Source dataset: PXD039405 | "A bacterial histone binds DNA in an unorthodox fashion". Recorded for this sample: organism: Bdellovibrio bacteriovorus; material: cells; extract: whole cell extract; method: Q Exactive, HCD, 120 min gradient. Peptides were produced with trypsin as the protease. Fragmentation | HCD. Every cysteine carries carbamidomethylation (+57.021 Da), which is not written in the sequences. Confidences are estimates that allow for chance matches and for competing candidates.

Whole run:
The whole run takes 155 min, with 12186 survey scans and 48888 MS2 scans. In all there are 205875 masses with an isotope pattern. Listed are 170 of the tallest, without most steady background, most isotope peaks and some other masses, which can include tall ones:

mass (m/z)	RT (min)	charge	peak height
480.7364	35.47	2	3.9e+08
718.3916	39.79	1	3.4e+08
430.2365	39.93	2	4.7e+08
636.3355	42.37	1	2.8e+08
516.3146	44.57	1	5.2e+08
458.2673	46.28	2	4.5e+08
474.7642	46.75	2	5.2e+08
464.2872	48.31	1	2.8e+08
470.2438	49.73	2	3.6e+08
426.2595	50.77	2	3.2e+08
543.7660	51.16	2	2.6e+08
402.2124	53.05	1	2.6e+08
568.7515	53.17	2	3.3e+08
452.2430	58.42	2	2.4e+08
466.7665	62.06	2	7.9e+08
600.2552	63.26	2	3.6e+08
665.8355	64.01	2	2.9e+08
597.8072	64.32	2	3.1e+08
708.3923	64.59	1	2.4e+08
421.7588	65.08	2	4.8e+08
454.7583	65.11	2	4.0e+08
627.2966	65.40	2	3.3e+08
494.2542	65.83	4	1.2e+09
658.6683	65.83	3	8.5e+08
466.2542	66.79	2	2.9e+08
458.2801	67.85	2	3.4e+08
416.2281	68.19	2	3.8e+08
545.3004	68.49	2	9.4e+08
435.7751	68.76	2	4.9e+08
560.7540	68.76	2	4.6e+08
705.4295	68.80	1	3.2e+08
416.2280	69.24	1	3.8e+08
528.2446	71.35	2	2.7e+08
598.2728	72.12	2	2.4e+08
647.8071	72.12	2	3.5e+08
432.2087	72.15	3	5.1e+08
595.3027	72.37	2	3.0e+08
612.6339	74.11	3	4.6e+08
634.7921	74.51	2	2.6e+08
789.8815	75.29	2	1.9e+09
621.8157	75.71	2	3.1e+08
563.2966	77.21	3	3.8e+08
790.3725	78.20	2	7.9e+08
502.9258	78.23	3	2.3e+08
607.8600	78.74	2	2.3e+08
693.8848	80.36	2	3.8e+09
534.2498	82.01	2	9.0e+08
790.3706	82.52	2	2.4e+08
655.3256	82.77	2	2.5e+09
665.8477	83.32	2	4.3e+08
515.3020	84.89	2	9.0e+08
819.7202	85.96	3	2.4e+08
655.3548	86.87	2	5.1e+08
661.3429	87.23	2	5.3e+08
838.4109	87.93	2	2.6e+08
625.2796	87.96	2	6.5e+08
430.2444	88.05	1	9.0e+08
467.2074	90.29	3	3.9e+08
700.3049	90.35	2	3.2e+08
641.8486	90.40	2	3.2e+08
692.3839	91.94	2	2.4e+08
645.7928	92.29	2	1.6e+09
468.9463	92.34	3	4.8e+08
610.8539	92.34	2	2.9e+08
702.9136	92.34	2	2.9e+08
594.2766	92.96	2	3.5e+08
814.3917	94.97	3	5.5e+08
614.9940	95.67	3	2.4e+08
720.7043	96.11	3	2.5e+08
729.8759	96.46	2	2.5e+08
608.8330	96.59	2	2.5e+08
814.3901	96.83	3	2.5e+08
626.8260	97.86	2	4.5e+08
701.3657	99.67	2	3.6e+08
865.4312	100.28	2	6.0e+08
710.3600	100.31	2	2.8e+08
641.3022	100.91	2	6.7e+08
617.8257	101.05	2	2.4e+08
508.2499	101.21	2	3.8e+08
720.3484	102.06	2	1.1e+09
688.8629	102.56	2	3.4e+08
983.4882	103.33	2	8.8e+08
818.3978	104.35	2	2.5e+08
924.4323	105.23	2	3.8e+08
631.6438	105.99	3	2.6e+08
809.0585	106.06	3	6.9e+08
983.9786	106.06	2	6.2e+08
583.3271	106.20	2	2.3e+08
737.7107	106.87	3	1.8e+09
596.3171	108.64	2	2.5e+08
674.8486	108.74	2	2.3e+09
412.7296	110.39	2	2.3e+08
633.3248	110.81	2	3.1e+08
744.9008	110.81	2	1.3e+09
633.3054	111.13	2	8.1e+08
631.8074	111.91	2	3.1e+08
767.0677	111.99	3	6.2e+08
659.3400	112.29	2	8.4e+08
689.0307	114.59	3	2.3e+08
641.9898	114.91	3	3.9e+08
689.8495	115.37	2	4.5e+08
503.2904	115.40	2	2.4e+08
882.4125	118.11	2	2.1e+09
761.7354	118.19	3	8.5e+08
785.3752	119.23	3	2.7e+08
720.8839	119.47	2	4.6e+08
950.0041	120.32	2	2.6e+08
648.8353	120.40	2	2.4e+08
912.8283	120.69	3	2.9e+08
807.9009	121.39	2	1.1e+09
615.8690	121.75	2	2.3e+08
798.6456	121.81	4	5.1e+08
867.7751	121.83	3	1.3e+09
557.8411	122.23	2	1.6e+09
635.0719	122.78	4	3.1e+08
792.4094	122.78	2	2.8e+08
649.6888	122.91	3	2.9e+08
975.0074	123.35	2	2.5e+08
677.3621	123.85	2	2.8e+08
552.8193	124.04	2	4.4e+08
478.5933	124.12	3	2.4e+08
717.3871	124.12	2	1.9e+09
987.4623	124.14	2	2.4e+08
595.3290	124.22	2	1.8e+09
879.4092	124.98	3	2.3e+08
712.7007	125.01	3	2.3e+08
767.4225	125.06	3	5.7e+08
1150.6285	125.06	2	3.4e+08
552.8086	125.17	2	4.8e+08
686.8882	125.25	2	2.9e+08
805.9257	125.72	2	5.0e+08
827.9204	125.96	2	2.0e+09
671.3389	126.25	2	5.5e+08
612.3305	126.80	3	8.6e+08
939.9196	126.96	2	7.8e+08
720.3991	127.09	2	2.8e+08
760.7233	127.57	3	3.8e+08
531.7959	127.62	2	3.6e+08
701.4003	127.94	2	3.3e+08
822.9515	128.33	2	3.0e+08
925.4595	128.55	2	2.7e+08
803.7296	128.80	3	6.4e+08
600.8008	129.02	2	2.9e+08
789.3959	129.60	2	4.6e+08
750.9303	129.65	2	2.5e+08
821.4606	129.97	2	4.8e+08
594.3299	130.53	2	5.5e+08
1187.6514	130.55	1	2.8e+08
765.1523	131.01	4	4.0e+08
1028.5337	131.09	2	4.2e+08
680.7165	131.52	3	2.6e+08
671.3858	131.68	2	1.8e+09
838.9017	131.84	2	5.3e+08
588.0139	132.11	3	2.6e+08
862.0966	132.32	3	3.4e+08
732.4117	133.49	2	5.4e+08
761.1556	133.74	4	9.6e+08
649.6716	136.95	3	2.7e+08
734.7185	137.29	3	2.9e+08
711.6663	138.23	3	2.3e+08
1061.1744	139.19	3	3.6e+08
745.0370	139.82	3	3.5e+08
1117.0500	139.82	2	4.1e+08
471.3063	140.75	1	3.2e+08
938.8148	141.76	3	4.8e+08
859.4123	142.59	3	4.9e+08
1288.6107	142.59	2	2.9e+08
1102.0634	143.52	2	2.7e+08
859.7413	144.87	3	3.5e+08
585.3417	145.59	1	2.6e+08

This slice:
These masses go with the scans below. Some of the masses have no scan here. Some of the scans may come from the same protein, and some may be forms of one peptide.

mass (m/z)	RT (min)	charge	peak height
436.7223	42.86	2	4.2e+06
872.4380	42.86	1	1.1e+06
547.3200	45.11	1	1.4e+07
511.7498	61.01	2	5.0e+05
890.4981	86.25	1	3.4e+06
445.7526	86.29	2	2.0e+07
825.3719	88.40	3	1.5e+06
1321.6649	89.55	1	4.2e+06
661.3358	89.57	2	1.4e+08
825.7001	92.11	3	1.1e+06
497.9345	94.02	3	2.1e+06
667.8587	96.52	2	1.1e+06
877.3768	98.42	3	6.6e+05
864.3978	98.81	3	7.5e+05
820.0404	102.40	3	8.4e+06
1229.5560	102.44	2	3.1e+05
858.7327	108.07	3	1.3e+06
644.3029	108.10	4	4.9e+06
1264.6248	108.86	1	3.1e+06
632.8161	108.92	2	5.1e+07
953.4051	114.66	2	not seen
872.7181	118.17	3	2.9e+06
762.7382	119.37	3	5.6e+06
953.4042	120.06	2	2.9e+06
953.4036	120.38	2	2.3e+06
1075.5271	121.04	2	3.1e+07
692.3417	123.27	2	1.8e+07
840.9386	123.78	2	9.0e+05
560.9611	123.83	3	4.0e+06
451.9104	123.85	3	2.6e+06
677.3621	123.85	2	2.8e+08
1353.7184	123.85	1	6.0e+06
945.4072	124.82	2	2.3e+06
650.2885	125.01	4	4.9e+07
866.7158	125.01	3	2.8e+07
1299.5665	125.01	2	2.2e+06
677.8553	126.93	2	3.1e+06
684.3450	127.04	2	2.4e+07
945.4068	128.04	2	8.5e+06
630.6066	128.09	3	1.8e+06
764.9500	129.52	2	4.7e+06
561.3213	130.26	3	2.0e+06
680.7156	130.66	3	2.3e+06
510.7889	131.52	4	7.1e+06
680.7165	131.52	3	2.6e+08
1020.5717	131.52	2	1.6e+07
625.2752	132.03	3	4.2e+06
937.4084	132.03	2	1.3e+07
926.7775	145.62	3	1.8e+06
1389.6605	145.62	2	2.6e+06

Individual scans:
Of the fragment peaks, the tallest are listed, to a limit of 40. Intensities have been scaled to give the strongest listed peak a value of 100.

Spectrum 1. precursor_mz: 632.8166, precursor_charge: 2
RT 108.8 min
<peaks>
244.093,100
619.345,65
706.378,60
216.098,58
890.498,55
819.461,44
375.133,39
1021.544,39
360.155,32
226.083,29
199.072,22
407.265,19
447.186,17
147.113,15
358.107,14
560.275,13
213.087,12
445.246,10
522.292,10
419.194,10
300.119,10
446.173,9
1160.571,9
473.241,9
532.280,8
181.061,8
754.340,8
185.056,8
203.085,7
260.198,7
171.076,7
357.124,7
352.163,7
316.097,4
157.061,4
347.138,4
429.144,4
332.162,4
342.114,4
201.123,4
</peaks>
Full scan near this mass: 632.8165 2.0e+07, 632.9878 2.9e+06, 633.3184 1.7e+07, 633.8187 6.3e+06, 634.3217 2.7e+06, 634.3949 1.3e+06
Likeliest peptide: NEMALSPDFIK
Estimated probability: 99%
Other candidates: -
Ions assigned:
  147.113 y1
  201.123 internal LS
  203.085 internal MA
  213.087 internal PD
  216.098 a2
  226.083 b2-H2O
  244.093 b2
  260.198 y2
  300.119 internal SPD
  347.138 a3
  357.124 b3-H2O
  358.107 b3-NH3
  360.155 internal PDF
  375.133 b3
  407.265 y3
  429.144 b4-NH3
  446.173 b4
  447.186 internal SPDF
  473.241 internal PDFI
  522.292 y4
  619.345 y5
  706.378 y6
  819.461 y7
  890.498 y8
  1021.544 y9

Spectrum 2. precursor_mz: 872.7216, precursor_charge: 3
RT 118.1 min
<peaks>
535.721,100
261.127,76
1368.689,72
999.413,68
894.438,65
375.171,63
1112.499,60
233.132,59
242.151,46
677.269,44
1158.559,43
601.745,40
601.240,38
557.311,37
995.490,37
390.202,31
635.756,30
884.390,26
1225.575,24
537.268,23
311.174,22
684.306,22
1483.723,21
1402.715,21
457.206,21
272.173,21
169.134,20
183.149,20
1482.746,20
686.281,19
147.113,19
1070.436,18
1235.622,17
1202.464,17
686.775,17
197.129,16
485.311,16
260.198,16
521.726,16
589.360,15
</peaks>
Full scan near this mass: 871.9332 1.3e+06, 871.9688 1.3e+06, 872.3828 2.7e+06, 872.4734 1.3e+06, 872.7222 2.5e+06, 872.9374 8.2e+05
Likeliest peptide: DAGIHHM[Oxidation]YEMSTLIDDTMFNEK via the M+2 peak
Estimated probability: 90%
Other candidates: -
Ions assigned:
  147.113 y1
  242.151 internal AGI
  390.202 y3
  535.721 b9 2+
  537.268 y4
  601.240 b10 2+
  601.745 b10 2+ isotope
  635.756 b11-H2O 2+
  686.281 b12-H2O 2+
  884.390 y7
  999.413 y8
  1070.436 b9
  1112.499 y9
  1225.575 y10

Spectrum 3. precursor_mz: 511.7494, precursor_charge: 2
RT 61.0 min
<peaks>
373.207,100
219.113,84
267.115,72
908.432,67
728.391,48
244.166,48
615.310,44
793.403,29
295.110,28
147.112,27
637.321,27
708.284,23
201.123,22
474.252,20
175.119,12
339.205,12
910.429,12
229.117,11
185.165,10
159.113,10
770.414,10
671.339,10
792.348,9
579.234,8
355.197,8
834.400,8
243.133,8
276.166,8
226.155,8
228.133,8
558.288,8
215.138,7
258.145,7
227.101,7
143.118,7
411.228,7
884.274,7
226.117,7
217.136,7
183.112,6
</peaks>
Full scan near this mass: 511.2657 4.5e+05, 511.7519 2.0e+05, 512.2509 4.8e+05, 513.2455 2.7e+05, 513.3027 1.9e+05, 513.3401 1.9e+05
Likeliest peptide: YMLGGGAEPK
Estimated probability: 90%
Other candidates: -
Ions assigned:
  147.112 y1
  226.155 y2-H2O
  227.101 internal EP
  228.133 internal LGG
  244.166 y2
  267.115 a2
  295.110 b2
  355.197 y3-H2O
  373.207 y3
  558.288 y6
  615.310 y7
  728.391 y8

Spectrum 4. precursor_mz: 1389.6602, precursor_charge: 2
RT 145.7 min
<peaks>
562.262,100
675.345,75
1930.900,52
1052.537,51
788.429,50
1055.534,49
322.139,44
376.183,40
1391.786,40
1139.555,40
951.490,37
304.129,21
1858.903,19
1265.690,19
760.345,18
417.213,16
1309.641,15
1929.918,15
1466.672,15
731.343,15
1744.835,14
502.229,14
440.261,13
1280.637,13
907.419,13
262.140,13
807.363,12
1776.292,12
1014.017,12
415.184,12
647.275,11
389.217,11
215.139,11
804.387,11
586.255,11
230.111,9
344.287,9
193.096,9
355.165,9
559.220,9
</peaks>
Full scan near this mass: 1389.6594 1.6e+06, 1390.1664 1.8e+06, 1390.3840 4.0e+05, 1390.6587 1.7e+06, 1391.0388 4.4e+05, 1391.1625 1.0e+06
Likeliest peptide: GYTIDDLAANSTFEEVTYLLWNDK
Estimated probability: 99%
Other candidates: -
Ions assigned:
  193.096 a2
  215.139 internal TI
  262.140 y2
  304.129 b3-H2O
  322.139 b3
  376.183 y3
  415.184 internal DDLA
  417.213 b4-H2O
  562.262 y4
  675.345 y5
  760.345 b7-H2O
  788.429 y6
  951.490 y7
  1052.537 y8
  1280.637 y10
  1744.835 y14
  1858.903 y15
  1929.918 y16

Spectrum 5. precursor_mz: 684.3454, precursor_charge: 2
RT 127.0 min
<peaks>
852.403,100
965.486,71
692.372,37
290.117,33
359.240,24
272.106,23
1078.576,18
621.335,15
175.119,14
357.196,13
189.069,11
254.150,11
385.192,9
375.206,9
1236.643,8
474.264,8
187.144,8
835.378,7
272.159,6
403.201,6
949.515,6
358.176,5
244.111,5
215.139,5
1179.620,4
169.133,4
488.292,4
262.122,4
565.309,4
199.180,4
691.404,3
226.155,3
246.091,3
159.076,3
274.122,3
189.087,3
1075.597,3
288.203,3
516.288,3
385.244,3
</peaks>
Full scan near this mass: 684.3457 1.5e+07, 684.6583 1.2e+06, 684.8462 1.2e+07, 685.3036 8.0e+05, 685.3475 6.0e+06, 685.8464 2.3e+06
Likeliest peptide: MGTLLCAFDAIR
Estimated probability: 99%
Other candidates: -
Ions assigned:
  159.076 internal GT
  175.119 y1
  187.144 internal TL-CO
  189.069 b2
  215.139 internal TL
  254.150 internal GTL-H2O
  262.122 a3
  272.106 b3-H2O
  272.159 internal GTL
  274.122 internal LC
  288.203 y2
  290.117 b3
  359.240 y3
  375.206 a4
  385.192 b4-H2O
  385.244 internal GTLL
  403.201 b4
  474.264 y4
  488.292 a5
  516.288 b5
  621.335 y5
  692.372 y6
  835.378 y7-NH3
  852.403 y7
  965.486 y8
  1078.576 y9
  1179.620 y10
  1236.643 y11

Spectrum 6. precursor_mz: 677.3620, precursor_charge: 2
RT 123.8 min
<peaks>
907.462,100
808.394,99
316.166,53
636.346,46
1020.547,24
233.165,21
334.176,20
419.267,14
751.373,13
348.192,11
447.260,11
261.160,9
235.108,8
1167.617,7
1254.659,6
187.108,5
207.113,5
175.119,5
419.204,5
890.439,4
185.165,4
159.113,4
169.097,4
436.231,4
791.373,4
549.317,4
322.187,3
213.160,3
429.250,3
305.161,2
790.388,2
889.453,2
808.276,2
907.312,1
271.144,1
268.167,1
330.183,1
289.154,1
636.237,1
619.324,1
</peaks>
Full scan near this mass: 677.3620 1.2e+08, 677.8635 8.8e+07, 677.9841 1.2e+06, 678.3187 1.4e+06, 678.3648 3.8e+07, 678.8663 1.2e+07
Likeliest peptide: VSFIVGDSLNFR
Estimated probability: 99%
Other candidates: -
Ions assigned:
  159.113 a2
  169.097 b2-H2O
  175.119 y1
  185.165 internal IV-CO
  187.108 b2
  207.113 internal SF-CO
  213.160 internal IV
  233.165 internal FI-CO
  235.108 internal SF
  261.160 internal FI
  305.161 y2-NH3
  316.166 b3-H2O
  322.187 y2
  330.183 internal SFI-H2O
  334.176 b3
  348.192 internal SFI
  419.204 y3-NH3
  419.267 a4
  429.250 b4-H2O
  436.231 y3
  447.260 b4
  549.317 y4
  619.324 y5-NH3
  636.346 y5
  751.373 y6
  790.388 y7-H2O
  791.373 y7-NH3
  808.394 y7
  889.453 y8-H2O
  890.439 y8-NH3
  907.462 y8
  1020.547 y9
  1167.617 y10
  1254.659 y11

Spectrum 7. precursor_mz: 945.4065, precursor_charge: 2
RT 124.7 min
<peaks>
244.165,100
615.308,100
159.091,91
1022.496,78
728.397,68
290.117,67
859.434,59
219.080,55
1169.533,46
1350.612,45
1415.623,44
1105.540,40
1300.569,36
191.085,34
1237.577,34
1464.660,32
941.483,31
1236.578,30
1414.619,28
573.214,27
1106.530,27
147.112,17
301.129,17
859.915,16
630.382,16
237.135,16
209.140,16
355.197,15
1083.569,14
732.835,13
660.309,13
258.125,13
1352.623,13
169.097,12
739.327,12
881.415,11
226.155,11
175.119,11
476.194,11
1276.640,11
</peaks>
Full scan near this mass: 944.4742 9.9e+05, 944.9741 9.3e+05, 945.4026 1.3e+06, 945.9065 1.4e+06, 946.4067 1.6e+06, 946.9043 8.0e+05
Relative to scan 3, this peptide measures about 867.31 Da heavier. Shared peaks include scan 3's y1, y2, y7 and y8.
Likeliest peptide: SMAWNMM[Oxidation]YMLGGGAEPK
Estimated probability: 99%
Other candidates: -
Ions assigned:
  147.112 y1
  159.091 W immonium
  191.085 a2
  219.080 b2
  226.155 y2-H2O
  244.165 y2
  258.125 internal AW
  290.117 b3
  301.129 internal WN
  355.197 y3-H2O
  476.194 b4
  573.214 b5-NH3
  615.308 y7
  728.397 y8
  859.434 y9
  1022.496 y10
  1105.540 y11-CH4SO
  1169.533 y11
  1236.578 y12-CH4SO
  1237.577 y12-CH4SO isotope
  1300.569 y12
  1350.612 y13-CH4SO
  1414.619 y13
  1415.623 y13 isotope

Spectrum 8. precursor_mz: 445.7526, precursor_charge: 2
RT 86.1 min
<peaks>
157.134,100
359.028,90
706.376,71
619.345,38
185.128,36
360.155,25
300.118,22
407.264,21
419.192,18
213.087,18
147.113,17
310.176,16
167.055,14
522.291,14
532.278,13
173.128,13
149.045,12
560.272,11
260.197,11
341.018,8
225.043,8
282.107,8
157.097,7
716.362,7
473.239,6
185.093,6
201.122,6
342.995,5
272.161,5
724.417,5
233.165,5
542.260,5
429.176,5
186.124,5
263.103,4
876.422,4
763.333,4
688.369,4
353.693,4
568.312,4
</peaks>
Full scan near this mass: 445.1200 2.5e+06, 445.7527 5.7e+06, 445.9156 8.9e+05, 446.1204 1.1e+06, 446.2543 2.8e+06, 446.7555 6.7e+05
Relative to scan 1, this peptide measures about 374.13 Da lighter. The peaks in common include scan 1's y1, y2, y3, y4, y5 and y6.
Likeliest peptide: ALSPDFIK
Estimated probability: 99%
Other candidates: -
Ions assigned:
  147.113 y1
  157.097 internal SP-CO
  157.134 a2
  173.128 internal LS-CO
  185.093 internal SP
  185.128 b2
  201.122 internal LS
  213.087 internal PD
  260.197 y2
  263.103 internal DF
  272.161 b3
  282.107 internal SPD-H2O
  300.118 internal SPD
  310.176 y5 2+
  353.693 y6 2+
  360.155 internal PDF
  407.264 y3
  473.239 internal PDFI
  522.291 y4
  619.345 y5
  688.369 y6-H2O
  706.376 y6

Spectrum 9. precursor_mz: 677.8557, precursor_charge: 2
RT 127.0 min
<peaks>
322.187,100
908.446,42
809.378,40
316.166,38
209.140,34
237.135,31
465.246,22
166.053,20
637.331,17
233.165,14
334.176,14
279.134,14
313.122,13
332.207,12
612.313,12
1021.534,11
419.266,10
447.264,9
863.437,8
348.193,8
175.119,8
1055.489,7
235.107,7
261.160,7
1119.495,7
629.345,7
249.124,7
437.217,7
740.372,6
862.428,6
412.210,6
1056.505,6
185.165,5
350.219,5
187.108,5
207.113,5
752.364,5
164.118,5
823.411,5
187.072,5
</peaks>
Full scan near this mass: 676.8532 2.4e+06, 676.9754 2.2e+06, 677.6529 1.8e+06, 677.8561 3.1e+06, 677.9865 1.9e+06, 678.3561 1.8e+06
Against scan 6, this peptide measures about 0.99 Da heavier. Recurring here: scan 6's b2, b3, b4, y1 and y2. Moved by the same mass: scan 6's y3 to 437.217, y5 to 637.331, y6 to 752.364, y7 to 809.378, y8 to 908.446.
Likeliest peptide: VSFIVGDSLN[Deamidated]FR
Estimated probability: 99%
Other candidates: -
Ions assigned:
  175.119 y1
  187.108 b2
  207.113 internal SF-CO
  233.165 internal FI-CO
  235.107 internal SF
  261.160 internal FI
  316.166 b3-H2O
  322.187 y2
  334.176 b3
  348.193 internal SFI
  419.266 a4
  437.217 y3
  447.264 b4
  637.331 y5
  752.364 y6
  809.378 y7
  908.446 y8
  1021.534 y9

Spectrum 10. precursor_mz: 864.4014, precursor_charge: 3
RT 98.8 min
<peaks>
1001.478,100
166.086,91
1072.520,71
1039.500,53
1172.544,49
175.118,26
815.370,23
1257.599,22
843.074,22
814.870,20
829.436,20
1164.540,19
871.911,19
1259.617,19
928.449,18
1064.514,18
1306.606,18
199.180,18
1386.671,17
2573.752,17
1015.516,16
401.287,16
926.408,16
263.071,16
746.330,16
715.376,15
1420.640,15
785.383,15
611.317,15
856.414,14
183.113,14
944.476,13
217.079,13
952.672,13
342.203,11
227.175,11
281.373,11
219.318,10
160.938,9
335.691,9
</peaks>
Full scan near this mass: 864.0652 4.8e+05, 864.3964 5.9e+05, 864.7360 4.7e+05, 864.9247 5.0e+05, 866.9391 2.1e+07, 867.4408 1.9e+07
Likeliest peptide: VM[Oxidation]DTCLILHADHELNCSAFATR via the M+1 peak
Estimated probability: 90%
Other candidates: -
Ions assigned:
  175.118 y1
  183.113 b2-CH4SO
  746.330 y13 2+
  785.383 b7-CH4SO
  814.870 y14 2+
  815.370 y14 2+ isotope
  926.408 y8
  944.476 b8-H2O
  1039.500 y9
  1064.514 y18 2+
  1172.544 y20 2+
  1420.640 y12

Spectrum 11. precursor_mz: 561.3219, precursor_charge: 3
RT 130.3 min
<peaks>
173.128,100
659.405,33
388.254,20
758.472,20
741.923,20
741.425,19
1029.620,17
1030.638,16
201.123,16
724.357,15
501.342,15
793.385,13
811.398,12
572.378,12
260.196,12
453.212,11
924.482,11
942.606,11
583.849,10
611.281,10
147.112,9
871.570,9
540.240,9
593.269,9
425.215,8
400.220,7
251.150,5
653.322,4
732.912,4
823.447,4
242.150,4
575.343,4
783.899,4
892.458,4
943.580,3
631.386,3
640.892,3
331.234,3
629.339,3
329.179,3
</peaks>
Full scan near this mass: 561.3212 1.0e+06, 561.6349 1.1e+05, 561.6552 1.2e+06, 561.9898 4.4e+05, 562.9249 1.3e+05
Likeliest peptide: SLSDLHSAIVSAIGALK
Estimated probability: 99%
Other candidates: -
Ions assigned:
  147.112 y1
  173.128 a2
  201.123 b2
  242.150 internal AIG
  251.150 internal LH
  260.196 y2
  331.234 y3
  388.254 y4
  453.212 internal SDLH
  501.342 y5
  572.378 y6
  575.343 y12-NH3 2+
  583.849 y12 2+
  631.386 y13-H2O 2+
  653.322 b6
  659.405 y7
  732.912 y15-NH3 2+
  741.425 y15 2+
  741.923 y15 2+ isotope
  758.472 y8
  793.385 b8-H2O
  811.398 b8
  871.570 y9
  924.482 b9
  942.606 y10
  1029.620 y11

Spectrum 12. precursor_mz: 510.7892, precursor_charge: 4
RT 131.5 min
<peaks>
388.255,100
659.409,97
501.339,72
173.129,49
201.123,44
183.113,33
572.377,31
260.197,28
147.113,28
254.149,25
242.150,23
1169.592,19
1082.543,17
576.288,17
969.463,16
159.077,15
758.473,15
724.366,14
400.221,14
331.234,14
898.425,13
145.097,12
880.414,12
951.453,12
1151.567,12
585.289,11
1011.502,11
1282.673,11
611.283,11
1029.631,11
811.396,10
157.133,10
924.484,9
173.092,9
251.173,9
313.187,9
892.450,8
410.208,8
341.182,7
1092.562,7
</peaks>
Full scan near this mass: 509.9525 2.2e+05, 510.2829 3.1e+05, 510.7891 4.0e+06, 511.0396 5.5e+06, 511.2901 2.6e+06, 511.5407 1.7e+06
Relative to scan 11, this peptide measures about 358.18 Da heavier. Recurring here: scan 11's y2, y3, y4, y5, y6, y7, y8 and y11. Moved by the same mass: scan 11's b6 to 1011.502 (b10 here), b9 to 1282.673 (b13 here).
Likeliest peptide: VTASSLSDLHSAIVSAIGALK
Estimated probability: 99%
Other candidates: -
Ions assigned:
  145.097 internal TA-CO
  147.113 y1
  159.077 internal AS
  173.092 internal TA
  173.129 a2
  183.113 b2-H2O
  201.123 b2
  242.150 internal AIG
  251.173 y5 2+
  254.149 b3-H2O
  260.197 y2
  313.187 internal AIGA
  331.234 y3
  341.182 b4-H2O
  388.255 y4
  501.339 y5
  572.377 y6
  576.288 b12-H2O 2+
  585.289 b12 2+
  659.409 y7
  758.473 y8
  1011.502 b10
  1029.631 y11
  1151.567 b12-H2O
  1282.673 b13

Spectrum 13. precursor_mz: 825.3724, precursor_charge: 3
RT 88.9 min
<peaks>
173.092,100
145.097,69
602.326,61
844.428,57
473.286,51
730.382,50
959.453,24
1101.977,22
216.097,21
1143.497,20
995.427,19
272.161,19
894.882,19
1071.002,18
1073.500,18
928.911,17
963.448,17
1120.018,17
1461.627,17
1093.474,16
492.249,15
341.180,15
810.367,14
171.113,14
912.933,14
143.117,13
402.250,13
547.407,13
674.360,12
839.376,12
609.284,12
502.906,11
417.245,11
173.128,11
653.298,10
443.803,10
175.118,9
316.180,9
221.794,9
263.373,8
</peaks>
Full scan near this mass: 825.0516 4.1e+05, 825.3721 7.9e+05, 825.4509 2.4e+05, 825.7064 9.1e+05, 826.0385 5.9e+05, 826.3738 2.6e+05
Likeliest peptide: TAVSLM[Oxidation]AHWDSDANDNGAEANLR
Estimated probability: 99%
Other candidates: -
Ions assigned:
  143.117 internal AV-CO
  145.097 a2
  171.113 internal AV
  173.092 b2
  175.118 y1
  272.161 b3
  341.180 b4-H2O
  402.250 y3
  473.286 y4
  602.326 y5
  730.382 y7
  844.428 y8
  959.453 y9
  1073.500 y10
  1093.474 y20-NH3 2+
  1101.977 y20 2+
  1461.627 y14

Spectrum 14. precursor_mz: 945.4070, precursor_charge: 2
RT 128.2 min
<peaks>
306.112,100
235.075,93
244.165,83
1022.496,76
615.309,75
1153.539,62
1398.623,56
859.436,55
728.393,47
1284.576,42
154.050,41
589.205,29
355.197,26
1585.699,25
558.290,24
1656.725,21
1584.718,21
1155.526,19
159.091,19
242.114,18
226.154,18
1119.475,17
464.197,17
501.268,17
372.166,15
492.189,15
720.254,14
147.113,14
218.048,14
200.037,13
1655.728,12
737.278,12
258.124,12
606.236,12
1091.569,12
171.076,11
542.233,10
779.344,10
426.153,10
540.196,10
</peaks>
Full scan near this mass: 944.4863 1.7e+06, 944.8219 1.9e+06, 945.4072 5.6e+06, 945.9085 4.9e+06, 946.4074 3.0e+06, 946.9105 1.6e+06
The same precursor as scan 7, but 4 min later. A modification may sit on another residue here, which would move the fragments between the two sites. The peaks in common include scan 7's y1, y2, y7, y8, y9 and y10.
Likeliest peptide: SM[Oxidation]AWNMMYMLGGGAEPK
Estimated probability: 99%
Other candidates: -
Ions assigned:
  147.113 y1
  159.091 W immonium
  171.076 b2-CH4SO
  226.154 y2-H2O
  235.075 b2
  242.114 b3-CH4SO
  244.165 y2
  258.124 internal AW
  306.112 b3
  355.197 y3-H2O
  372.166 internal AWN
  426.153 internal MMY
  464.197 a4
  492.189 b4
  501.268 y5
  540.196 internal NMMY
  542.233 b5-CH4SO
  558.290 y6
  589.205 b5-NH3
  606.236 b5
  615.309 y7
  720.254 b6-NH3
  728.393 y8
  737.278 b6
  859.436 y9
  1022.496 y10
  1153.539 y11
  1284.576 y12
  1398.623 y13
  1584.718 y14
  1655.728 y15
  1656.725 y15 isotope

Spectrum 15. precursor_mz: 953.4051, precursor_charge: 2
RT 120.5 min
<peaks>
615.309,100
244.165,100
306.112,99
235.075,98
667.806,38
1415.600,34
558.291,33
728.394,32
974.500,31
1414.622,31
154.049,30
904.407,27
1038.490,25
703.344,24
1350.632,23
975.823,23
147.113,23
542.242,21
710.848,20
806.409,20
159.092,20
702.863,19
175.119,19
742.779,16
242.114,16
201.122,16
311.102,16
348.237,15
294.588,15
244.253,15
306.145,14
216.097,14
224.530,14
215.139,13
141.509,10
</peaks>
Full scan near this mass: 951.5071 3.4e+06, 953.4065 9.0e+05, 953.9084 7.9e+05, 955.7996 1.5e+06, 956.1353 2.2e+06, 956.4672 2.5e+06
Relative to scan 14, the neutral mass is about 16.00 Da heavier. The peaks in common include scan 14's b2, b3, y1, y2, y6, y7 and y8. Moved by the same mass: scan 14's y10 to 1038.490, y13 to 1414.622.
Likeliest peptide: SM[Oxidation]AWNMMYM[Oxidation]LGGGAEPK
Estimated probability: 90%
Other candidates: SM[Oxidation]AWNMM[Oxidation]YMLGGGAEPK 5%
Too few site-determining ions to place the modification firmly.
Ions assigned (first sequence):
  147.113 y1
  159.092 W immonium
  235.075 b2
  242.114 b3-CH4SO
  244.165 y2
  306.112 b3
  558.291 y6
  615.309 y7
  728.394 y8
  974.500 y10-CH4SO
  1038.490 y10
  1414.622 y13

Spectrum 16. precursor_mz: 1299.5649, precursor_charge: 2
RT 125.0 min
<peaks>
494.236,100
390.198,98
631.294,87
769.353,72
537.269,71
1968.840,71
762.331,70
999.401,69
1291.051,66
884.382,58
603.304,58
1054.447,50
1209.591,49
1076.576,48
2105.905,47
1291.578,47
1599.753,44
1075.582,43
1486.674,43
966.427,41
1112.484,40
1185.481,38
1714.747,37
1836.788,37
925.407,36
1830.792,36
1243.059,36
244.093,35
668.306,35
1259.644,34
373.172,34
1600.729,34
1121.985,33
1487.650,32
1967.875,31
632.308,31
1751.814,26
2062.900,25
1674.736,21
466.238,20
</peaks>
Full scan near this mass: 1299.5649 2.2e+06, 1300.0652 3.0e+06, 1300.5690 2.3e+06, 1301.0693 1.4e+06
Likeliest peptide: DAGIHHMYEMSTLIDDTMFNEK
Estimated probability: 99%
Other candidates: -
Ions assigned:
  244.093 b3
  373.172 y3-NH3
  390.198 y3
  466.238 a5
  494.236 b5
  537.269 y4
  603.304 a6
  631.294 b6
  668.306 y5
  762.331 b7
  769.353 y6
  884.382 y7
  925.407 b8
  999.401 y8
  1054.447 b9
  1112.484 y9
  1185.481 b10
  1291.051 p-NH3 2+
  1486.674 b13
  1599.753 b14
  1714.747 b15
  1836.788 y15
  1967.875 y16

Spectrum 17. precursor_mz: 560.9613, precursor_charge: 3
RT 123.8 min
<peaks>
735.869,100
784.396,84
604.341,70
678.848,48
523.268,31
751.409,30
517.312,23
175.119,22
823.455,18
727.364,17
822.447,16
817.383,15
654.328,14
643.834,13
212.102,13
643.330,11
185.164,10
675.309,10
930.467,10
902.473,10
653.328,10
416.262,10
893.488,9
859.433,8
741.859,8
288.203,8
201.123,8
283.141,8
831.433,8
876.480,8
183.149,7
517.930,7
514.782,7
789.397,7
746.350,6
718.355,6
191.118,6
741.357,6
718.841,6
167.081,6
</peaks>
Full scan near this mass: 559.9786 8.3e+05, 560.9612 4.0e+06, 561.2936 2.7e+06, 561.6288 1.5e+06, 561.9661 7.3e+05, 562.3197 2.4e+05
Likeliest peptide: LPNAQELAAFSTQLR with a sodium ion in place of a proton (+21.982 Da); the site is not settled
Estimated probability: 90%
Other candidates: -
Ions assigned:
  175.119 y1
  183.149 a2
  212.102 internal PN
  283.141 internal PNA
  288.203 y2
  416.262 y3
  517.312 y4
  523.268 y14 3+
  604.341 y5
  643.330 y11 2+
  643.834 y11 2+ isotope
  675.309 b6
  678.848 y12 2+
  735.869 y13 2+
  751.409 y6
  784.396 y14 2+
  822.447 y7
  831.433 a8
  859.433 b8
  893.488 y8
  902.473 a9
  930.467 b9

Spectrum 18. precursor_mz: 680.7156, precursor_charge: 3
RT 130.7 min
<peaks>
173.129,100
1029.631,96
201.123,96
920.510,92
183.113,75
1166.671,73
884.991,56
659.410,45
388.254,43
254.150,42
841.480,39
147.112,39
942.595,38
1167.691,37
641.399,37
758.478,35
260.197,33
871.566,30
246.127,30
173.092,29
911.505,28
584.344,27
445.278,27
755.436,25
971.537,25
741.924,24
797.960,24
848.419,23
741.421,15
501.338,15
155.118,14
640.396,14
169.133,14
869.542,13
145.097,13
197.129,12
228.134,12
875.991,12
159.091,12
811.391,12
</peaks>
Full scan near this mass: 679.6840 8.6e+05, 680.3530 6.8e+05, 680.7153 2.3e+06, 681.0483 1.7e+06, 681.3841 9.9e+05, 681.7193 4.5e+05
The same neutral mass as scan 12, in a different charge state. The peaks in common include that scan's b2, y1, y2, y4, y5, y7, y8 and y11.
Likeliest peptide: VTASSLSDLHSAIVSAIGALK
Estimated probability: 99%
Other candidates: -
Ions assigned:
  145.097 internal TA-CO
  147.112 y1
  173.092 internal TA
  173.129 a2
  183.113 b2-H2O
  201.123 b2
  254.150 b3-H2O
  260.197 y2
  388.254 y4
  501.338 y5
  640.396 y13 2+
  641.399 y7-H2O
  659.410 y7
  741.421 y15 2+
  741.924 y15 2+ isotope
  758.478 y8
  797.960 y16 2+
  841.480 y17 2+
  871.566 y9
  875.991 y18-H2O 2+
  884.991 y18 2+
  911.505 y19-H2O 2+
  920.510 y19 2+
  942.595 y10
  1029.631 y11
  1166.671 y12

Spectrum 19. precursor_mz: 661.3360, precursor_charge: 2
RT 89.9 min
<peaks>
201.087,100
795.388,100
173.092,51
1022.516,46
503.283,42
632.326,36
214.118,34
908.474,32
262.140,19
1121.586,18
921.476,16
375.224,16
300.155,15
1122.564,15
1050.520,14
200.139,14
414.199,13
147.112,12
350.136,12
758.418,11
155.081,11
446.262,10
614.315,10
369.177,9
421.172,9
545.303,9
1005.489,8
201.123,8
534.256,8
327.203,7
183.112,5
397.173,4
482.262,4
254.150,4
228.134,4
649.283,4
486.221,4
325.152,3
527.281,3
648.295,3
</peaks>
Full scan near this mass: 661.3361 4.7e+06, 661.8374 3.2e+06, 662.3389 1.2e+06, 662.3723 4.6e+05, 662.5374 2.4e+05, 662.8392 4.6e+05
Likeliest peptide: AEVNIYEGALDK
Estimated probability: 99%
Other candidates: -
Ions assigned:
  147.112 y1
  173.092 a2
  200.139 internal NI-CO
  201.087 b2
  214.118 internal VN
  228.134 internal NI
  262.140 y2
  300.155 b3
  327.203 internal VNI
  350.136 internal YEG
  375.224 y3
  397.173 b4-NH3
  414.199 b4
  421.172 internal YEGA
  446.262 y4
  503.283 y5
  527.281 b5
  614.315 y6-H2O
  632.326 y6
  795.388 y7
  908.474 y8
  1005.489 y9-NH3
  1022.516 y9
  1121.586 y10

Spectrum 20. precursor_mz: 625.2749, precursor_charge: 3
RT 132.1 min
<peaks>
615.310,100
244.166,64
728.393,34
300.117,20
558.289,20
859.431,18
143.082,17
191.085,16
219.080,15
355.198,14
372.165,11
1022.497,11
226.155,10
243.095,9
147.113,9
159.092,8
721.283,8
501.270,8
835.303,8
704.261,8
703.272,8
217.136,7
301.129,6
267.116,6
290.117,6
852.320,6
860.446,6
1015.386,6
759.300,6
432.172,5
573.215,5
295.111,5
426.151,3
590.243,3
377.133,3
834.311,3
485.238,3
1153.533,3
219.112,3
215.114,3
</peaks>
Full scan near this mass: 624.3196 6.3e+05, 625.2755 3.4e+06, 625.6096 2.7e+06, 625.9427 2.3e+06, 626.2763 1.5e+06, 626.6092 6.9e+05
Compared with scan 7, the neutral mass is about 16.00 Da lighter. Recurring here: scan 7's b2, b3, y1, y2, y7, y8, y9 and y10. Moved by the same mass: that scan's y11 to 1153.533.
Likeliest peptide: SMAWNMMYMLGGGAEPK
Estimated probability: 99%
Other candidates: -
Ions assigned:
  147.113 y1
  159.092 W immonium
  191.085 a2
  219.080 b2
  226.155 y2-H2O
  244.166 y2
  267.116 internal MY-CO
  290.117 b3
  295.111 internal MY
  301.129 internal WN
  355.198 y3-H2O
  372.165 internal AWN
  377.133 internal NMM
  426.151 internal MMY
  432.172 internal WNM
  501.270 y5
  558.289 y6
  573.215 b5-NH3
  590.243 b5
  615.310 y7
  703.272 b6-H2O
  721.283 b6
  728.393 y8
  834.311 b7-H2O
  852.320 b7
  859.431 y9
  1015.386 b8
  1022.497 y10
  1153.533 y11

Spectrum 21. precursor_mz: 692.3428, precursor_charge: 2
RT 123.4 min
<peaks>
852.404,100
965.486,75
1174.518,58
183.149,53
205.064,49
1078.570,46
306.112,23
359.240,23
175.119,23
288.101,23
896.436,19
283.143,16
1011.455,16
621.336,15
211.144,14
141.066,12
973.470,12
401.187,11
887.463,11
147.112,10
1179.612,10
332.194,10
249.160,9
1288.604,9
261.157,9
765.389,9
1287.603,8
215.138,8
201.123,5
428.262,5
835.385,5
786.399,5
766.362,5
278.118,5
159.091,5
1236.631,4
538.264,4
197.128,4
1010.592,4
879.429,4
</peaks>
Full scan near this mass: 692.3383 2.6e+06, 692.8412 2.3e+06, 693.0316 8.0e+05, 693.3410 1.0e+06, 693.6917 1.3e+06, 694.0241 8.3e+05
Against scan 5, this peptide measures about 15.99 Da heavier. Recurring here: scan 5's y1, y3, y5, y7, y8, y9, y10 and y11. Shifted by that mass: scan 5's b2 to 205.064, b3 to 306.112.
Likeliest peptide: M[Oxidation]GTLLCAFDAIR
Estimated probability: 99%
Other candidates: -
Ions assigned:
  141.066 b2-CH4SO
  175.119 y1
  197.128 internal TL-H2O
  205.064 b2
  215.138 internal TL
  278.118 a3
  288.101 b3-H2O
  306.112 b3
  359.240 y3
  401.187 b4-H2O
  621.336 y5
  852.404 y7
  965.486 y8
  1078.570 y9
  1179.612 y10
  1236.631 y11

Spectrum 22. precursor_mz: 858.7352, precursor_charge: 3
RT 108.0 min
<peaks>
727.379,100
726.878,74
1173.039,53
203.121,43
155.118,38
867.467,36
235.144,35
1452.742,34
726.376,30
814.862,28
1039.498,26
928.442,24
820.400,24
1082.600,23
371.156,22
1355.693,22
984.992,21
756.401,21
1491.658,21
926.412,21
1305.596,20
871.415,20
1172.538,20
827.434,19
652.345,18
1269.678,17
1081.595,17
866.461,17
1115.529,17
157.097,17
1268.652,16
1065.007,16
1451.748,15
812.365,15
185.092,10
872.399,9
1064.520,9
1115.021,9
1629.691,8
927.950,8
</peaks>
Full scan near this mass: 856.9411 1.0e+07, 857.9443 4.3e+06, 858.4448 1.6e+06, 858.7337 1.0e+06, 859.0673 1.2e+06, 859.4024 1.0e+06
Likeliest peptide: VMDTCLILHADHELNCSAFATR
Estimated probability: 99%
Other candidates: -
Ions assigned:
  203.121 a2
  652.345 y6
  812.365 y7
  814.862 y14 2+
  871.415 y15 2+
  926.412 y8
  927.950 y16 2+
  1039.498 y9
  1064.520 y18 2+
  1115.021 y19 2+
  1115.529 y19 2+ isotope
  1172.538 y20 2+
  1173.039 y20 2+ isotope
  1305.596 y11
  1491.658 y13

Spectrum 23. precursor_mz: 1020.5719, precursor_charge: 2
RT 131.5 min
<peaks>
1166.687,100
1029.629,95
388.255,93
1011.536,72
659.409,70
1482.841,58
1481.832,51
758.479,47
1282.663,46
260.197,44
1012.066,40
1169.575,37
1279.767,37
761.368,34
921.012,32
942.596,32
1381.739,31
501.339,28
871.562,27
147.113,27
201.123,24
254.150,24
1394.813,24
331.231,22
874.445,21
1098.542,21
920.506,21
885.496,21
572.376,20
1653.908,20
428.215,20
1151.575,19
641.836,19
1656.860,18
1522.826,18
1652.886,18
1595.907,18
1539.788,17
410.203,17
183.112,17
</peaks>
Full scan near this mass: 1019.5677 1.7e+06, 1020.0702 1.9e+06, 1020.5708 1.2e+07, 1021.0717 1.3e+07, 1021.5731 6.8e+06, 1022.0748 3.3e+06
Same neutral mass as scan 12, in a different charge state and at about the same time. Shared peaks include scan 12's y2, y3, y4, y5, y6, y7, y8 and y11.
Likeliest peptide: VTASSLSDLHSAIVSAIGALK
Estimated probability: 99%
Other candidates: -
Ions assigned:
  147.113 y1
  183.112 b2-H2O
  201.123 b2
  254.150 b3-H2O
  260.197 y2
  331.231 y3
  388.255 y4
  428.215 b5-H2O
  501.339 y5
  572.376 y6
  641.836 b13 2+
  659.409 y7
  758.479 y8
  761.368 b8
  871.562 y9
  874.445 b9
  920.506 y19 2+
  921.012 y19 2+ isotope
  942.596 y10
  1012.066 p-NH3 2+
  1029.629 y11
  1098.542 b11
  1151.575 b12-H2O
  1166.687 y12
  1169.575 b12
  1279.767 y13
  1282.663 b13
  1381.739 b14
  1394.813 y14
  1481.832 y15
  1482.841 y15 isotope
  1539.788 b16
  1652.886 b17

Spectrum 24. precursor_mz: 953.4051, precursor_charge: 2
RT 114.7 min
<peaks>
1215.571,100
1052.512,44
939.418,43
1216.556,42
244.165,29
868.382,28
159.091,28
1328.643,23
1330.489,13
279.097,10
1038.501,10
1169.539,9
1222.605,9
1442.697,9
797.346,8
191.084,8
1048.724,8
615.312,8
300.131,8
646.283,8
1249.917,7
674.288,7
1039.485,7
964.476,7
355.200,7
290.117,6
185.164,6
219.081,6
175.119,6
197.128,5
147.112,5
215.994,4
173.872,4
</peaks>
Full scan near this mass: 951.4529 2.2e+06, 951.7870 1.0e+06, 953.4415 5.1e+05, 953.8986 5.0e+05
The same precursor as scan 15, but 6 min earlier. A modification may sit on another residue here, which would move the fragments between the two sites. The peaks in common include that scan's y1, y2, y7 and y10.
Likeliest peptide: SMAWNM[Oxidation]MYM[Oxidation]LGGGAEPK
Estimated probability: 80%
Other candidates: -
Ions assigned:
  147.112 y1
  159.091 W immonium
  191.084 a2
  219.081 b2
  244.165 y2
  290.117 b3
  355.200 y3-H2O
  615.312 y7
  1038.501 y10
  1169.539 y11

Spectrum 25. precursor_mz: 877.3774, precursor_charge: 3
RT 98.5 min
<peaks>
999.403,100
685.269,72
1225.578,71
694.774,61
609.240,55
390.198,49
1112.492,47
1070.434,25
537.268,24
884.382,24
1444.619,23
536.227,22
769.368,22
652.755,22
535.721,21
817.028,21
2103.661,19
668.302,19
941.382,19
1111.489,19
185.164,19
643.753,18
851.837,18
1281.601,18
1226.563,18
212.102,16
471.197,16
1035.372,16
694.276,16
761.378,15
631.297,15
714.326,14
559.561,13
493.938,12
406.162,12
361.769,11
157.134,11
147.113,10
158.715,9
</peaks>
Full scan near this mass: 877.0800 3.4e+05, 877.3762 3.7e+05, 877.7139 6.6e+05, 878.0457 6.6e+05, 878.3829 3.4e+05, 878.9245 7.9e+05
Against scan 16, the neutral mass is about 32.00 Da heavier. Recurring here: scan 16's b6, y3, y4, y5, y7, y8 and y9.
Likeliest peptide: DAGIHHM[Oxidation]YEM[Oxidation]STLIDDTMFNEK
Estimated probability: 99%
Other candidates: -
Ions assigned:
  147.113 y1
  390.198 y3
  471.197 b8 2+
  535.721 b9 2+
  536.227 b9 2+ isotope
  537.268 y4
  609.240 b10 2+
  631.297 b6
  643.753 b11-H2O 2+
  652.755 b11 2+
  668.302 y5
  694.276 b12-H2O 2+
  884.382 y7
  941.382 b8
  999.403 y8
  1070.434 b9
  1112.492 y9
  1225.578 y10

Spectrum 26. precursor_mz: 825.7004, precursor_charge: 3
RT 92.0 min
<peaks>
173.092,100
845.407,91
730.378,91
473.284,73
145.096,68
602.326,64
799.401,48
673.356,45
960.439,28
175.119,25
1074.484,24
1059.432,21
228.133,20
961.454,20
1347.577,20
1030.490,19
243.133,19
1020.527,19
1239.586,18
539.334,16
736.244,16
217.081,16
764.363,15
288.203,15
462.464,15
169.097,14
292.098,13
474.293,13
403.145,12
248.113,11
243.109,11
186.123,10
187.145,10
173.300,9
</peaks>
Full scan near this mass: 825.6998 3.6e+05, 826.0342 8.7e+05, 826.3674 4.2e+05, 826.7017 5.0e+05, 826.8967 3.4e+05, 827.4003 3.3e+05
Compared with scan 13, the neutral mass is about 0.98 Da heavier. Shared peaks include scan 13's b2, y1, y4, y5 and y7. Shifted by that mass: scan 13's y8 to 845.407, y9 to 960.439, y10 to 1074.484.
Likeliest peptide: TAVSLM[Oxidation]AHWDSDANDN[Deamidated]GAEANLR
Estimated probability: 90%
Other candidates: TAVSLMAHW[Oxidation]DSDANDN[Deamidated]GAEANLR 5%
Too few site-determining ions to place the modification firmly.
Ions assigned (first sequence):
  145.096 a2
  173.092 b2
  175.119 y1
  228.133 internal NL
  288.203 y2
  473.284 y4
  602.326 y5
  673.356 y6
  730.378 y7
  845.407 y8
  960.439 y9
  1074.484 y10
  1347.577 y13

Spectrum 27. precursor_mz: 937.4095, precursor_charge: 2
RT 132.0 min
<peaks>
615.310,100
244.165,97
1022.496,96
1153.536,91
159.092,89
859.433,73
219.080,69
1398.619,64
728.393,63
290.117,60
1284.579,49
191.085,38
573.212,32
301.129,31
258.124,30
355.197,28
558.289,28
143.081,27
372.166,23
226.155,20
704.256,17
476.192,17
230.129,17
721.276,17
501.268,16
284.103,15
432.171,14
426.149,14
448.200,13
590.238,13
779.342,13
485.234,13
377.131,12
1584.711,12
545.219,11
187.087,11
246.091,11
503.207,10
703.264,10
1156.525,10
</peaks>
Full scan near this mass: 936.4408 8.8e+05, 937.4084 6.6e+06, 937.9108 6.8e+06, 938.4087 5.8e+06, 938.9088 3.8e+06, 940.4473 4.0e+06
The same neutral mass as scan 20, in a different charge state and at about the same time. The peaks in common include scan 20's y2, y5, y6, y7, y8, y9, y10 and y11.
Likeliest peptide: SMAWNMMYMLGGGAEPK
Estimated probability: 99%
Other candidates: -
Ions assigned:
  159.092 W immonium
  191.085 a2
  219.080 b2
  226.155 y2-H2O
  230.129 internal AW-CO
  244.165 y2
  246.091 internal NM
  258.124 internal AW
  290.117 b3
  301.129 internal WN
  355.197 y3-H2O
  372.166 internal AWN
  377.131 internal NMM
  426.149 internal MMY
  432.171 internal WNM
  448.200 a4
  476.192 b4
  501.268 y5
  503.207 internal MAWN
  558.289 y6
  573.212 b5-NH3
  590.238 b5
  615.310 y7
  703.264 b6-H2O
  704.256 b6-NH3
  721.276 b6
  728.393 y8
  859.433 y9
  1022.496 y10
  1153.536 y11
  1284.579 y12
  1398.619 y13
  1584.711 y14

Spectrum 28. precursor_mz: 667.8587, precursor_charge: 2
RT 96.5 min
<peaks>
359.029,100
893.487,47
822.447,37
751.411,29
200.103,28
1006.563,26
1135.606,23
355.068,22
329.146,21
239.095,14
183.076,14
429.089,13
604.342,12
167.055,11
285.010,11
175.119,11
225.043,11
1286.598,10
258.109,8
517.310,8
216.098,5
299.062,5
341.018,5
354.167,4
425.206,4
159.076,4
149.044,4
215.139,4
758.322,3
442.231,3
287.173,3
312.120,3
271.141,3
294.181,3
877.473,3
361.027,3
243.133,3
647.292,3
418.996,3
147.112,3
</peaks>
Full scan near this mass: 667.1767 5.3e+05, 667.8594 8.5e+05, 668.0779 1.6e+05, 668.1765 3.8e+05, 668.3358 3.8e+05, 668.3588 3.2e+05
Against scan 17, this peptide measures about 346.16 Da lighter. The peaks in common include scan 17's y1, y4, y5, y6, y7 and y8. Moved by the same mass: scan 17's b6 to 329.146 (b3 here).
Likeliest peptide: AQELAAFSTQLR
Estimated probability: 99%
Other candidates: -
Ions assigned:
  175.119 y1
  183.076 b2-NH3
  200.103 b2
  215.139 internal EL-CO
  243.133 internal EL
  258.109 internal QE
  312.120 b3-NH3
  329.146 b3
  425.206 b4-NH3
  442.231 b4
  517.310 y4
  604.342 y5
  751.411 y6
  822.447 y7
  893.487 y8
  1006.563 y9
  1135.606 y10

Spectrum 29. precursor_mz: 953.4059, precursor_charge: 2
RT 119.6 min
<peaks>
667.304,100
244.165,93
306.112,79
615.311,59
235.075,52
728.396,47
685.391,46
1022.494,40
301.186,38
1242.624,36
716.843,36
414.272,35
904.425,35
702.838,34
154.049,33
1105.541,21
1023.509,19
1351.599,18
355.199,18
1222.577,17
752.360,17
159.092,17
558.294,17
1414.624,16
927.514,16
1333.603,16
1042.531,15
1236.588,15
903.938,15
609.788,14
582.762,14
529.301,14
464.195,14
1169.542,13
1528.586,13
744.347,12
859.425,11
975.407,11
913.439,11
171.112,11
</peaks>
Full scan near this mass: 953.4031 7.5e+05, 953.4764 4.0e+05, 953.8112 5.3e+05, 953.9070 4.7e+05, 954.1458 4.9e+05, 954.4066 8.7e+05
The same precursor as scan 15. A modification may sit on another residue here, which would move the fragments between the two sites. Shared peaks include scan 15's b2, b3, y2, y6, y7, y8 and y13.
Likeliest peptide: SM[Oxidation]AWNMM[Oxidation]YMLGGGAEPK
Estimated probability: 95%
Other candidates: -
Ions assigned:
  159.092 W immonium
  171.112 internal LG
  235.075 b2
  244.165 y2
  306.112 b3
  355.199 y3-H2O
  558.294 y6
  615.311 y7
  728.396 y8
  859.425 y9
  1022.494 y10
  1105.541 y11-CH4SO
  1169.542 y11
  1414.624 y13

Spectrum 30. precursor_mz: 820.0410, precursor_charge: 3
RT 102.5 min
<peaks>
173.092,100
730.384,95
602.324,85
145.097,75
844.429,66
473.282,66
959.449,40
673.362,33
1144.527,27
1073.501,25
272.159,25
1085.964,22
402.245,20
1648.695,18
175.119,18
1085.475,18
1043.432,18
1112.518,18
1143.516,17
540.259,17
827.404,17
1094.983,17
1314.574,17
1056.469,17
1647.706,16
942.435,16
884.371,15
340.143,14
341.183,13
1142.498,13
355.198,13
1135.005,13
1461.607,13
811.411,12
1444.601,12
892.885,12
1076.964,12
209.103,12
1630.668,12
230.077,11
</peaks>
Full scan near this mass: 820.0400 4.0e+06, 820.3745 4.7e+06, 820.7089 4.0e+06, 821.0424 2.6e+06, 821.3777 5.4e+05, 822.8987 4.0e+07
Against scan 13, this peptide measures about 15.99 Da lighter. Recurring here: that scan's y3, y4, y5, y7, y8, y9, y10 and y14.
Likeliest peptide: TAVSLMAHWDSDANDNGAEANLR
Estimated probability: 99%
Other candidates: -
Ions assigned:
  145.097 a2
  173.092 b2
  175.119 y1
  209.103 internal AH
  230.077 internal ND
  272.159 b3
  340.143 internal MAH
  341.183 b4-H2O
  402.245 y3
  473.282 y4
  602.324 y5
  673.362 y6
  730.384 y7
  811.411 b8
  827.404 y8-NH3
  844.429 y8
  884.371 b17-H2O 2+
  892.885 y16 2+
  942.435 y9-NH3
  959.449 y9
  1056.469 y10-NH3
  1073.501 y10
  1076.964 b21-H2O 2+
  1085.475 y20-NH3 2+
  1085.964 b21 2+
  1112.518 b10
  1135.005 y21-NH3 2+
  1142.498 b22 2+
  1143.516 y21 2+
  1144.527 y11
  1314.574 b12
  1444.601 y14-NH3
  1461.607 y14
  1630.668 y15-NH3
  1647.706 y15
  1648.695 y15 isotope

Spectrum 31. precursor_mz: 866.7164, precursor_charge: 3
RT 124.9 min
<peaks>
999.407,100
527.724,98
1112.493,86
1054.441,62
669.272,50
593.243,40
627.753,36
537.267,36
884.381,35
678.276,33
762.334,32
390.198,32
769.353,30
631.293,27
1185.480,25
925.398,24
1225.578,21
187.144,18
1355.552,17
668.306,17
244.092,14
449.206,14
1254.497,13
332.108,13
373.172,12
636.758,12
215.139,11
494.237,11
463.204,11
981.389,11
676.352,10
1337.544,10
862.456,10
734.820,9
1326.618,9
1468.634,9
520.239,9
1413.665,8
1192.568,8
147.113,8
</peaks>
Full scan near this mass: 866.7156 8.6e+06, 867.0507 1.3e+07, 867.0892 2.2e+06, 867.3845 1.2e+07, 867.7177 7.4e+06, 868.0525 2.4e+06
Same neutral mass as scan 16, in a different charge state and at about the same time. The peaks in common include scan 16's b10, y3, y4, y5, y6, y7, y8 and y9.
Likeliest peptide: DAGIHHMYEMSTLIDDTMFNEK
Estimated probability: 99%
Other candidates: -
Ions assigned:
  147.113 y1
  187.144 internal TL-CO
  215.139 internal TL
  244.092 b3
  332.108 internal DDT
  373.172 y3-NH3
  390.198 y3
  463.204 b8 2+
  494.237 b5
  520.239 y4-NH3
  527.724 b9 2+
  537.267 y4
  593.243 b10 2+
  627.753 b11-H2O 2+
  631.293 b6
  636.758 b11 2+
  668.306 y5
  678.276 b12-H2O 2+
  734.820 b13-H2O 2+
  762.334 b7
  769.353 y6
  884.381 y7
  925.398 b8
  981.389 y8-H2O
  999.407 y8
  1054.441 b9
  1112.493 y9
  1185.480 b10
  1225.578 y10
  1254.497 b11-H2O
  1326.618 y11
  1355.552 b12-H2O
  1413.665 y12
  1468.634 b13-H2O

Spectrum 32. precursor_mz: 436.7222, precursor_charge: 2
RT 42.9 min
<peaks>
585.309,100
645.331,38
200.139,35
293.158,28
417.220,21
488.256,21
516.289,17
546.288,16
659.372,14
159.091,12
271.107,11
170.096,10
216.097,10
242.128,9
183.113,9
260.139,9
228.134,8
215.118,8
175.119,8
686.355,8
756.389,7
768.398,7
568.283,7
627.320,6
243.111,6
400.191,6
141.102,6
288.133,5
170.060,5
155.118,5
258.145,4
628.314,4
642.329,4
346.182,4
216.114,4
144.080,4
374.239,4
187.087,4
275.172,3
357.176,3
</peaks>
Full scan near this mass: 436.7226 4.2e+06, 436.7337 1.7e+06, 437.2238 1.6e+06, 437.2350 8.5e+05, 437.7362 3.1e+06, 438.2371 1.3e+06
Likeliest peptide: WTPANQR
Estimated probability: 99%
Other candidates: -
Ions assigned:
  159.091 W immonium
  175.119 y1
  260.139 a2
  288.133 b2
  293.158 y5 2+
  400.191 y3-NH3
  417.220 y3
  488.256 y4
  568.283 y5-NH3
  585.309 y5
  686.355 y6
Further peaks fit a co-eluting peptide: NIEVAGNR/2 at m/z 436.73, with b2 228.134, y3 346.182, b3 357.176, y5 516.289, y6 645.331

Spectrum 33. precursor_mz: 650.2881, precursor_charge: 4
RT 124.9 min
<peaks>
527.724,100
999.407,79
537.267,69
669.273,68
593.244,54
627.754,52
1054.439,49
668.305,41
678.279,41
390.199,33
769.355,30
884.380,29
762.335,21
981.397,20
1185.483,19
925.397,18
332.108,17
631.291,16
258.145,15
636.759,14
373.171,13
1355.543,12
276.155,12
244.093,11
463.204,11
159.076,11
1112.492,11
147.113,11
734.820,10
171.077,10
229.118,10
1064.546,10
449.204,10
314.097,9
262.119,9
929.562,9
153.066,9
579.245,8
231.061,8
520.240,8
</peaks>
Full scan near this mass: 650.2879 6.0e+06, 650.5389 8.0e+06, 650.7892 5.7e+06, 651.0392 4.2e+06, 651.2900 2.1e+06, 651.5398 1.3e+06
The same neutral mass as scan 31, at another charge and at about the same time. The peaks in common include that scan's y1, y3, y4, y5, y6, y7, y8 and y9.
Likeliest peptide: DAGIHHMYEMSTLIDDTMFNEK
Estimated probability: 99%
Other candidates: -
Ions assigned:
  147.113 y1
  159.076 a2
  229.118 internal ID
  231.061 internal DD
  244.093 b3
  258.145 y2-H2O
  262.119 internal FN
  276.155 y2
  314.097 internal DDT-H2O
  332.108 internal DDT
  373.171 y3-NH3
  390.199 y3
  463.204 b8 2+
  520.240 y4-NH3
  527.724 b9 2+
  537.267 y4
  593.244 b10 2+
  627.754 b11-H2O 2+
  631.291 b6
  636.759 b11 2+
  668.305 y5
  678.279 b12-H2O 2+
  734.820 b13-H2O 2+
  762.335 b7
  769.355 y6
  884.380 y7
  925.397 b8
  981.397 y8-H2O
  999.407 y8
  1054.439 b9
  1112.492 y9
  1185.483 b10
  1355.543 b12-H2O

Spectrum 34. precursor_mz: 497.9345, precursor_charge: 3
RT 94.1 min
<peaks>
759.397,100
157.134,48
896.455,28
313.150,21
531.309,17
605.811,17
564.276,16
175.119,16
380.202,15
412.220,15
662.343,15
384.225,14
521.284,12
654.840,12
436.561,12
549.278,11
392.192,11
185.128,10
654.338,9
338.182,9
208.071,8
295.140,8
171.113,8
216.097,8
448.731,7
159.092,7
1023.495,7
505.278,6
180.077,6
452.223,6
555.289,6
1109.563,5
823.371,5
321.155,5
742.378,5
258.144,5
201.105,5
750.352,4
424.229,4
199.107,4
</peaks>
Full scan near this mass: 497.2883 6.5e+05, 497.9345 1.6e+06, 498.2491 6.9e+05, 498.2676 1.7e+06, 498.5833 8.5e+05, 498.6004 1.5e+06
Likeliest peptide: AIPTNVHPMGWLR
Estimated probability: 99%
Other candidates: -
Ions assigned:
  157.134 a2
  159.092 W immonium
  171.113 internal PT-CO
  175.119 y1
  185.128 b2
  199.107 internal PT
  216.097 internal TN
  295.140 internal PTN-H2O
  313.150 internal PTN
  380.202 y6 2+
  412.220 internal PTNV
  436.561 y11 3+
  448.731 y7 2+
  452.223 internal TNVH
  531.309 y4
  549.278 internal PTNVH
  555.289 y9 2+
  605.811 y10 2+
  654.338 y11 2+
  654.840 y11 2+ isotope
  662.343 y5
  759.397 y6
  896.455 y7
  1109.563 y9

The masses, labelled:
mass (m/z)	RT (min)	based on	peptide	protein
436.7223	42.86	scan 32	WTPANQR	citZ
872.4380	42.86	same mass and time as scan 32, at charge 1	WTPANQR	citZ
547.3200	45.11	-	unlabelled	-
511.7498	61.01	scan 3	YMLGGGAEPK	citZ
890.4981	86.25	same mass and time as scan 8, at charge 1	ALSPDFIK	citZ
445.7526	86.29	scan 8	ALSPDFIK	citZ
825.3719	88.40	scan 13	TAVSLM[Oxidation]AHWDSDANDNGAEANLR	citZ
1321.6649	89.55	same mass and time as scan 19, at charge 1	AEVNIYEGALDK	citZ
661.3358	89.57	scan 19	AEVNIYEGALDK	citZ
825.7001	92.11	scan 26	TAVSLM[Oxidation]AHWDSDANDN[Deamidated]GAEANLR (site uncertain)	citZ
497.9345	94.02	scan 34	AIPTNVHPMGWLR	citZ
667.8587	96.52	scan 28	AQELAAFSTQLR	citZ
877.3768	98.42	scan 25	DAGIHHM[Oxidation]YEM[Oxidation]STLIDDTMFNEK	citZ
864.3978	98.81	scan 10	VM[Oxidation]DTCLILHADHELNCSAFATR via the M+1 peak	citZ
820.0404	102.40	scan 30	TAVSLMAHWDSDANDNGAEANLR	citZ
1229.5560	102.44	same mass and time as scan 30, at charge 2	TAVSLMAHWDSDANDNGAEANLR	citZ
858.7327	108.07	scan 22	VMDTCLILHADHELNCSAFATR	citZ
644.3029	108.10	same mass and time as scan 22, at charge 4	VMDTCLILHADHELNCSAFATR	citZ
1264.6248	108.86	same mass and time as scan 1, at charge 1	NEMALSPDFIK	citZ
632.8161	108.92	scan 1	NEMALSPDFIK	citZ
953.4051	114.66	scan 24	SMAWNM[Oxidation]MYM[Oxidation]LGGGAEPK (uncertain)	citZ, if the peptide is right
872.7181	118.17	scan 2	DAGIHHM[Oxidation]YEMSTLIDDTMFNEK via the M+2 peak	citZ
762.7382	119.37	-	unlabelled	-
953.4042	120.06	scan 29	SM[Oxidation]AWNMM[Oxidation]YMLGGGAEPK	citZ
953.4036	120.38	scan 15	SM[Oxidation]AWNMMYM[Oxidation]LGGGAEPK (site uncertain)	citZ
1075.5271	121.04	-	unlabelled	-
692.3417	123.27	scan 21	M[Oxidation]GTLLCAFDAIR	citZ
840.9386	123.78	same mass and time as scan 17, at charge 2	LPNAQELAAFSTQLR and a sodium ion in place of a proton (+21.982 Da), position not fixed by the fragments	citZ
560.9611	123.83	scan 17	LPNAQELAAFSTQLR with a sodium ion in place of a proton (+21.982 Da) (unlocalised)	citZ
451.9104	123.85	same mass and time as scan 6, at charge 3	VSFIVGDSLNFR	citZ
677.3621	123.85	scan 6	VSFIVGDSLNFR	citZ
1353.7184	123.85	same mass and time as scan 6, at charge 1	VSFIVGDSLNFR	citZ
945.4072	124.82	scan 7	SMAWNMM[Oxidation]YMLGGGAEPK	citZ
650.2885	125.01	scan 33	DAGIHHMYEMSTLIDDTMFNEK	citZ
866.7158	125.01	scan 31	DAGIHHMYEMSTLIDDTMFNEK	citZ
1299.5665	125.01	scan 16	DAGIHHMYEMSTLIDDTMFNEK	citZ
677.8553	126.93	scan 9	VSFIVGDSLN[Deamidated]FR	citZ
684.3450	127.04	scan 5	MGTLLCAFDAIR	citZ
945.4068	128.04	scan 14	SM[Oxidation]AWNMMYMLGGGAEPK	citZ
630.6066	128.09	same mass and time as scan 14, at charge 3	SM[Oxidation]AWNMMYMLGGGAEPK	citZ
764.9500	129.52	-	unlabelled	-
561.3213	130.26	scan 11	SLSDLHSAIVSAIGALK	citZ
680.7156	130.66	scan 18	VTASSLSDLHSAIVSAIGALK	citZ
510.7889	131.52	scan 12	VTASSLSDLHSAIVSAIGALK	citZ
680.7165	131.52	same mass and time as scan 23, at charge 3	VTASSLSDLHSAIVSAIGALK	citZ
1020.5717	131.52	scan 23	VTASSLSDLHSAIVSAIGALK	citZ
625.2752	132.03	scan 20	SMAWNMMYMLGGGAEPK	citZ
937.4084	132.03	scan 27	SMAWNMMYMLGGGAEPK	citZ
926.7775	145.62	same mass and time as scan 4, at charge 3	GYTIDDLAANSTFEEVTYLLWNDK	citZ
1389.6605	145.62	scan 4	GYTIDDLAANSTFEEVTYLLWNDK	citZ

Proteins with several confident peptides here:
- Scans 1, 2, 3, 4, 5, 6, 7, 8, 9, 10, 11, 12, 13, 14, 15, 16, 17, 18, 19, 20, 21, 22, 23, 25, 26, 27, 28, 29, 30, 31, 32, 33 and 34: 17 peptides of Citrate synthase (citZ, Q6MQB4). These scans cover residues 2-13, 25-86, 90-125, 134-145, 158-174, 180-222, 288-309 and 373-379 of its 379 residues. Scan 24 may belong here too.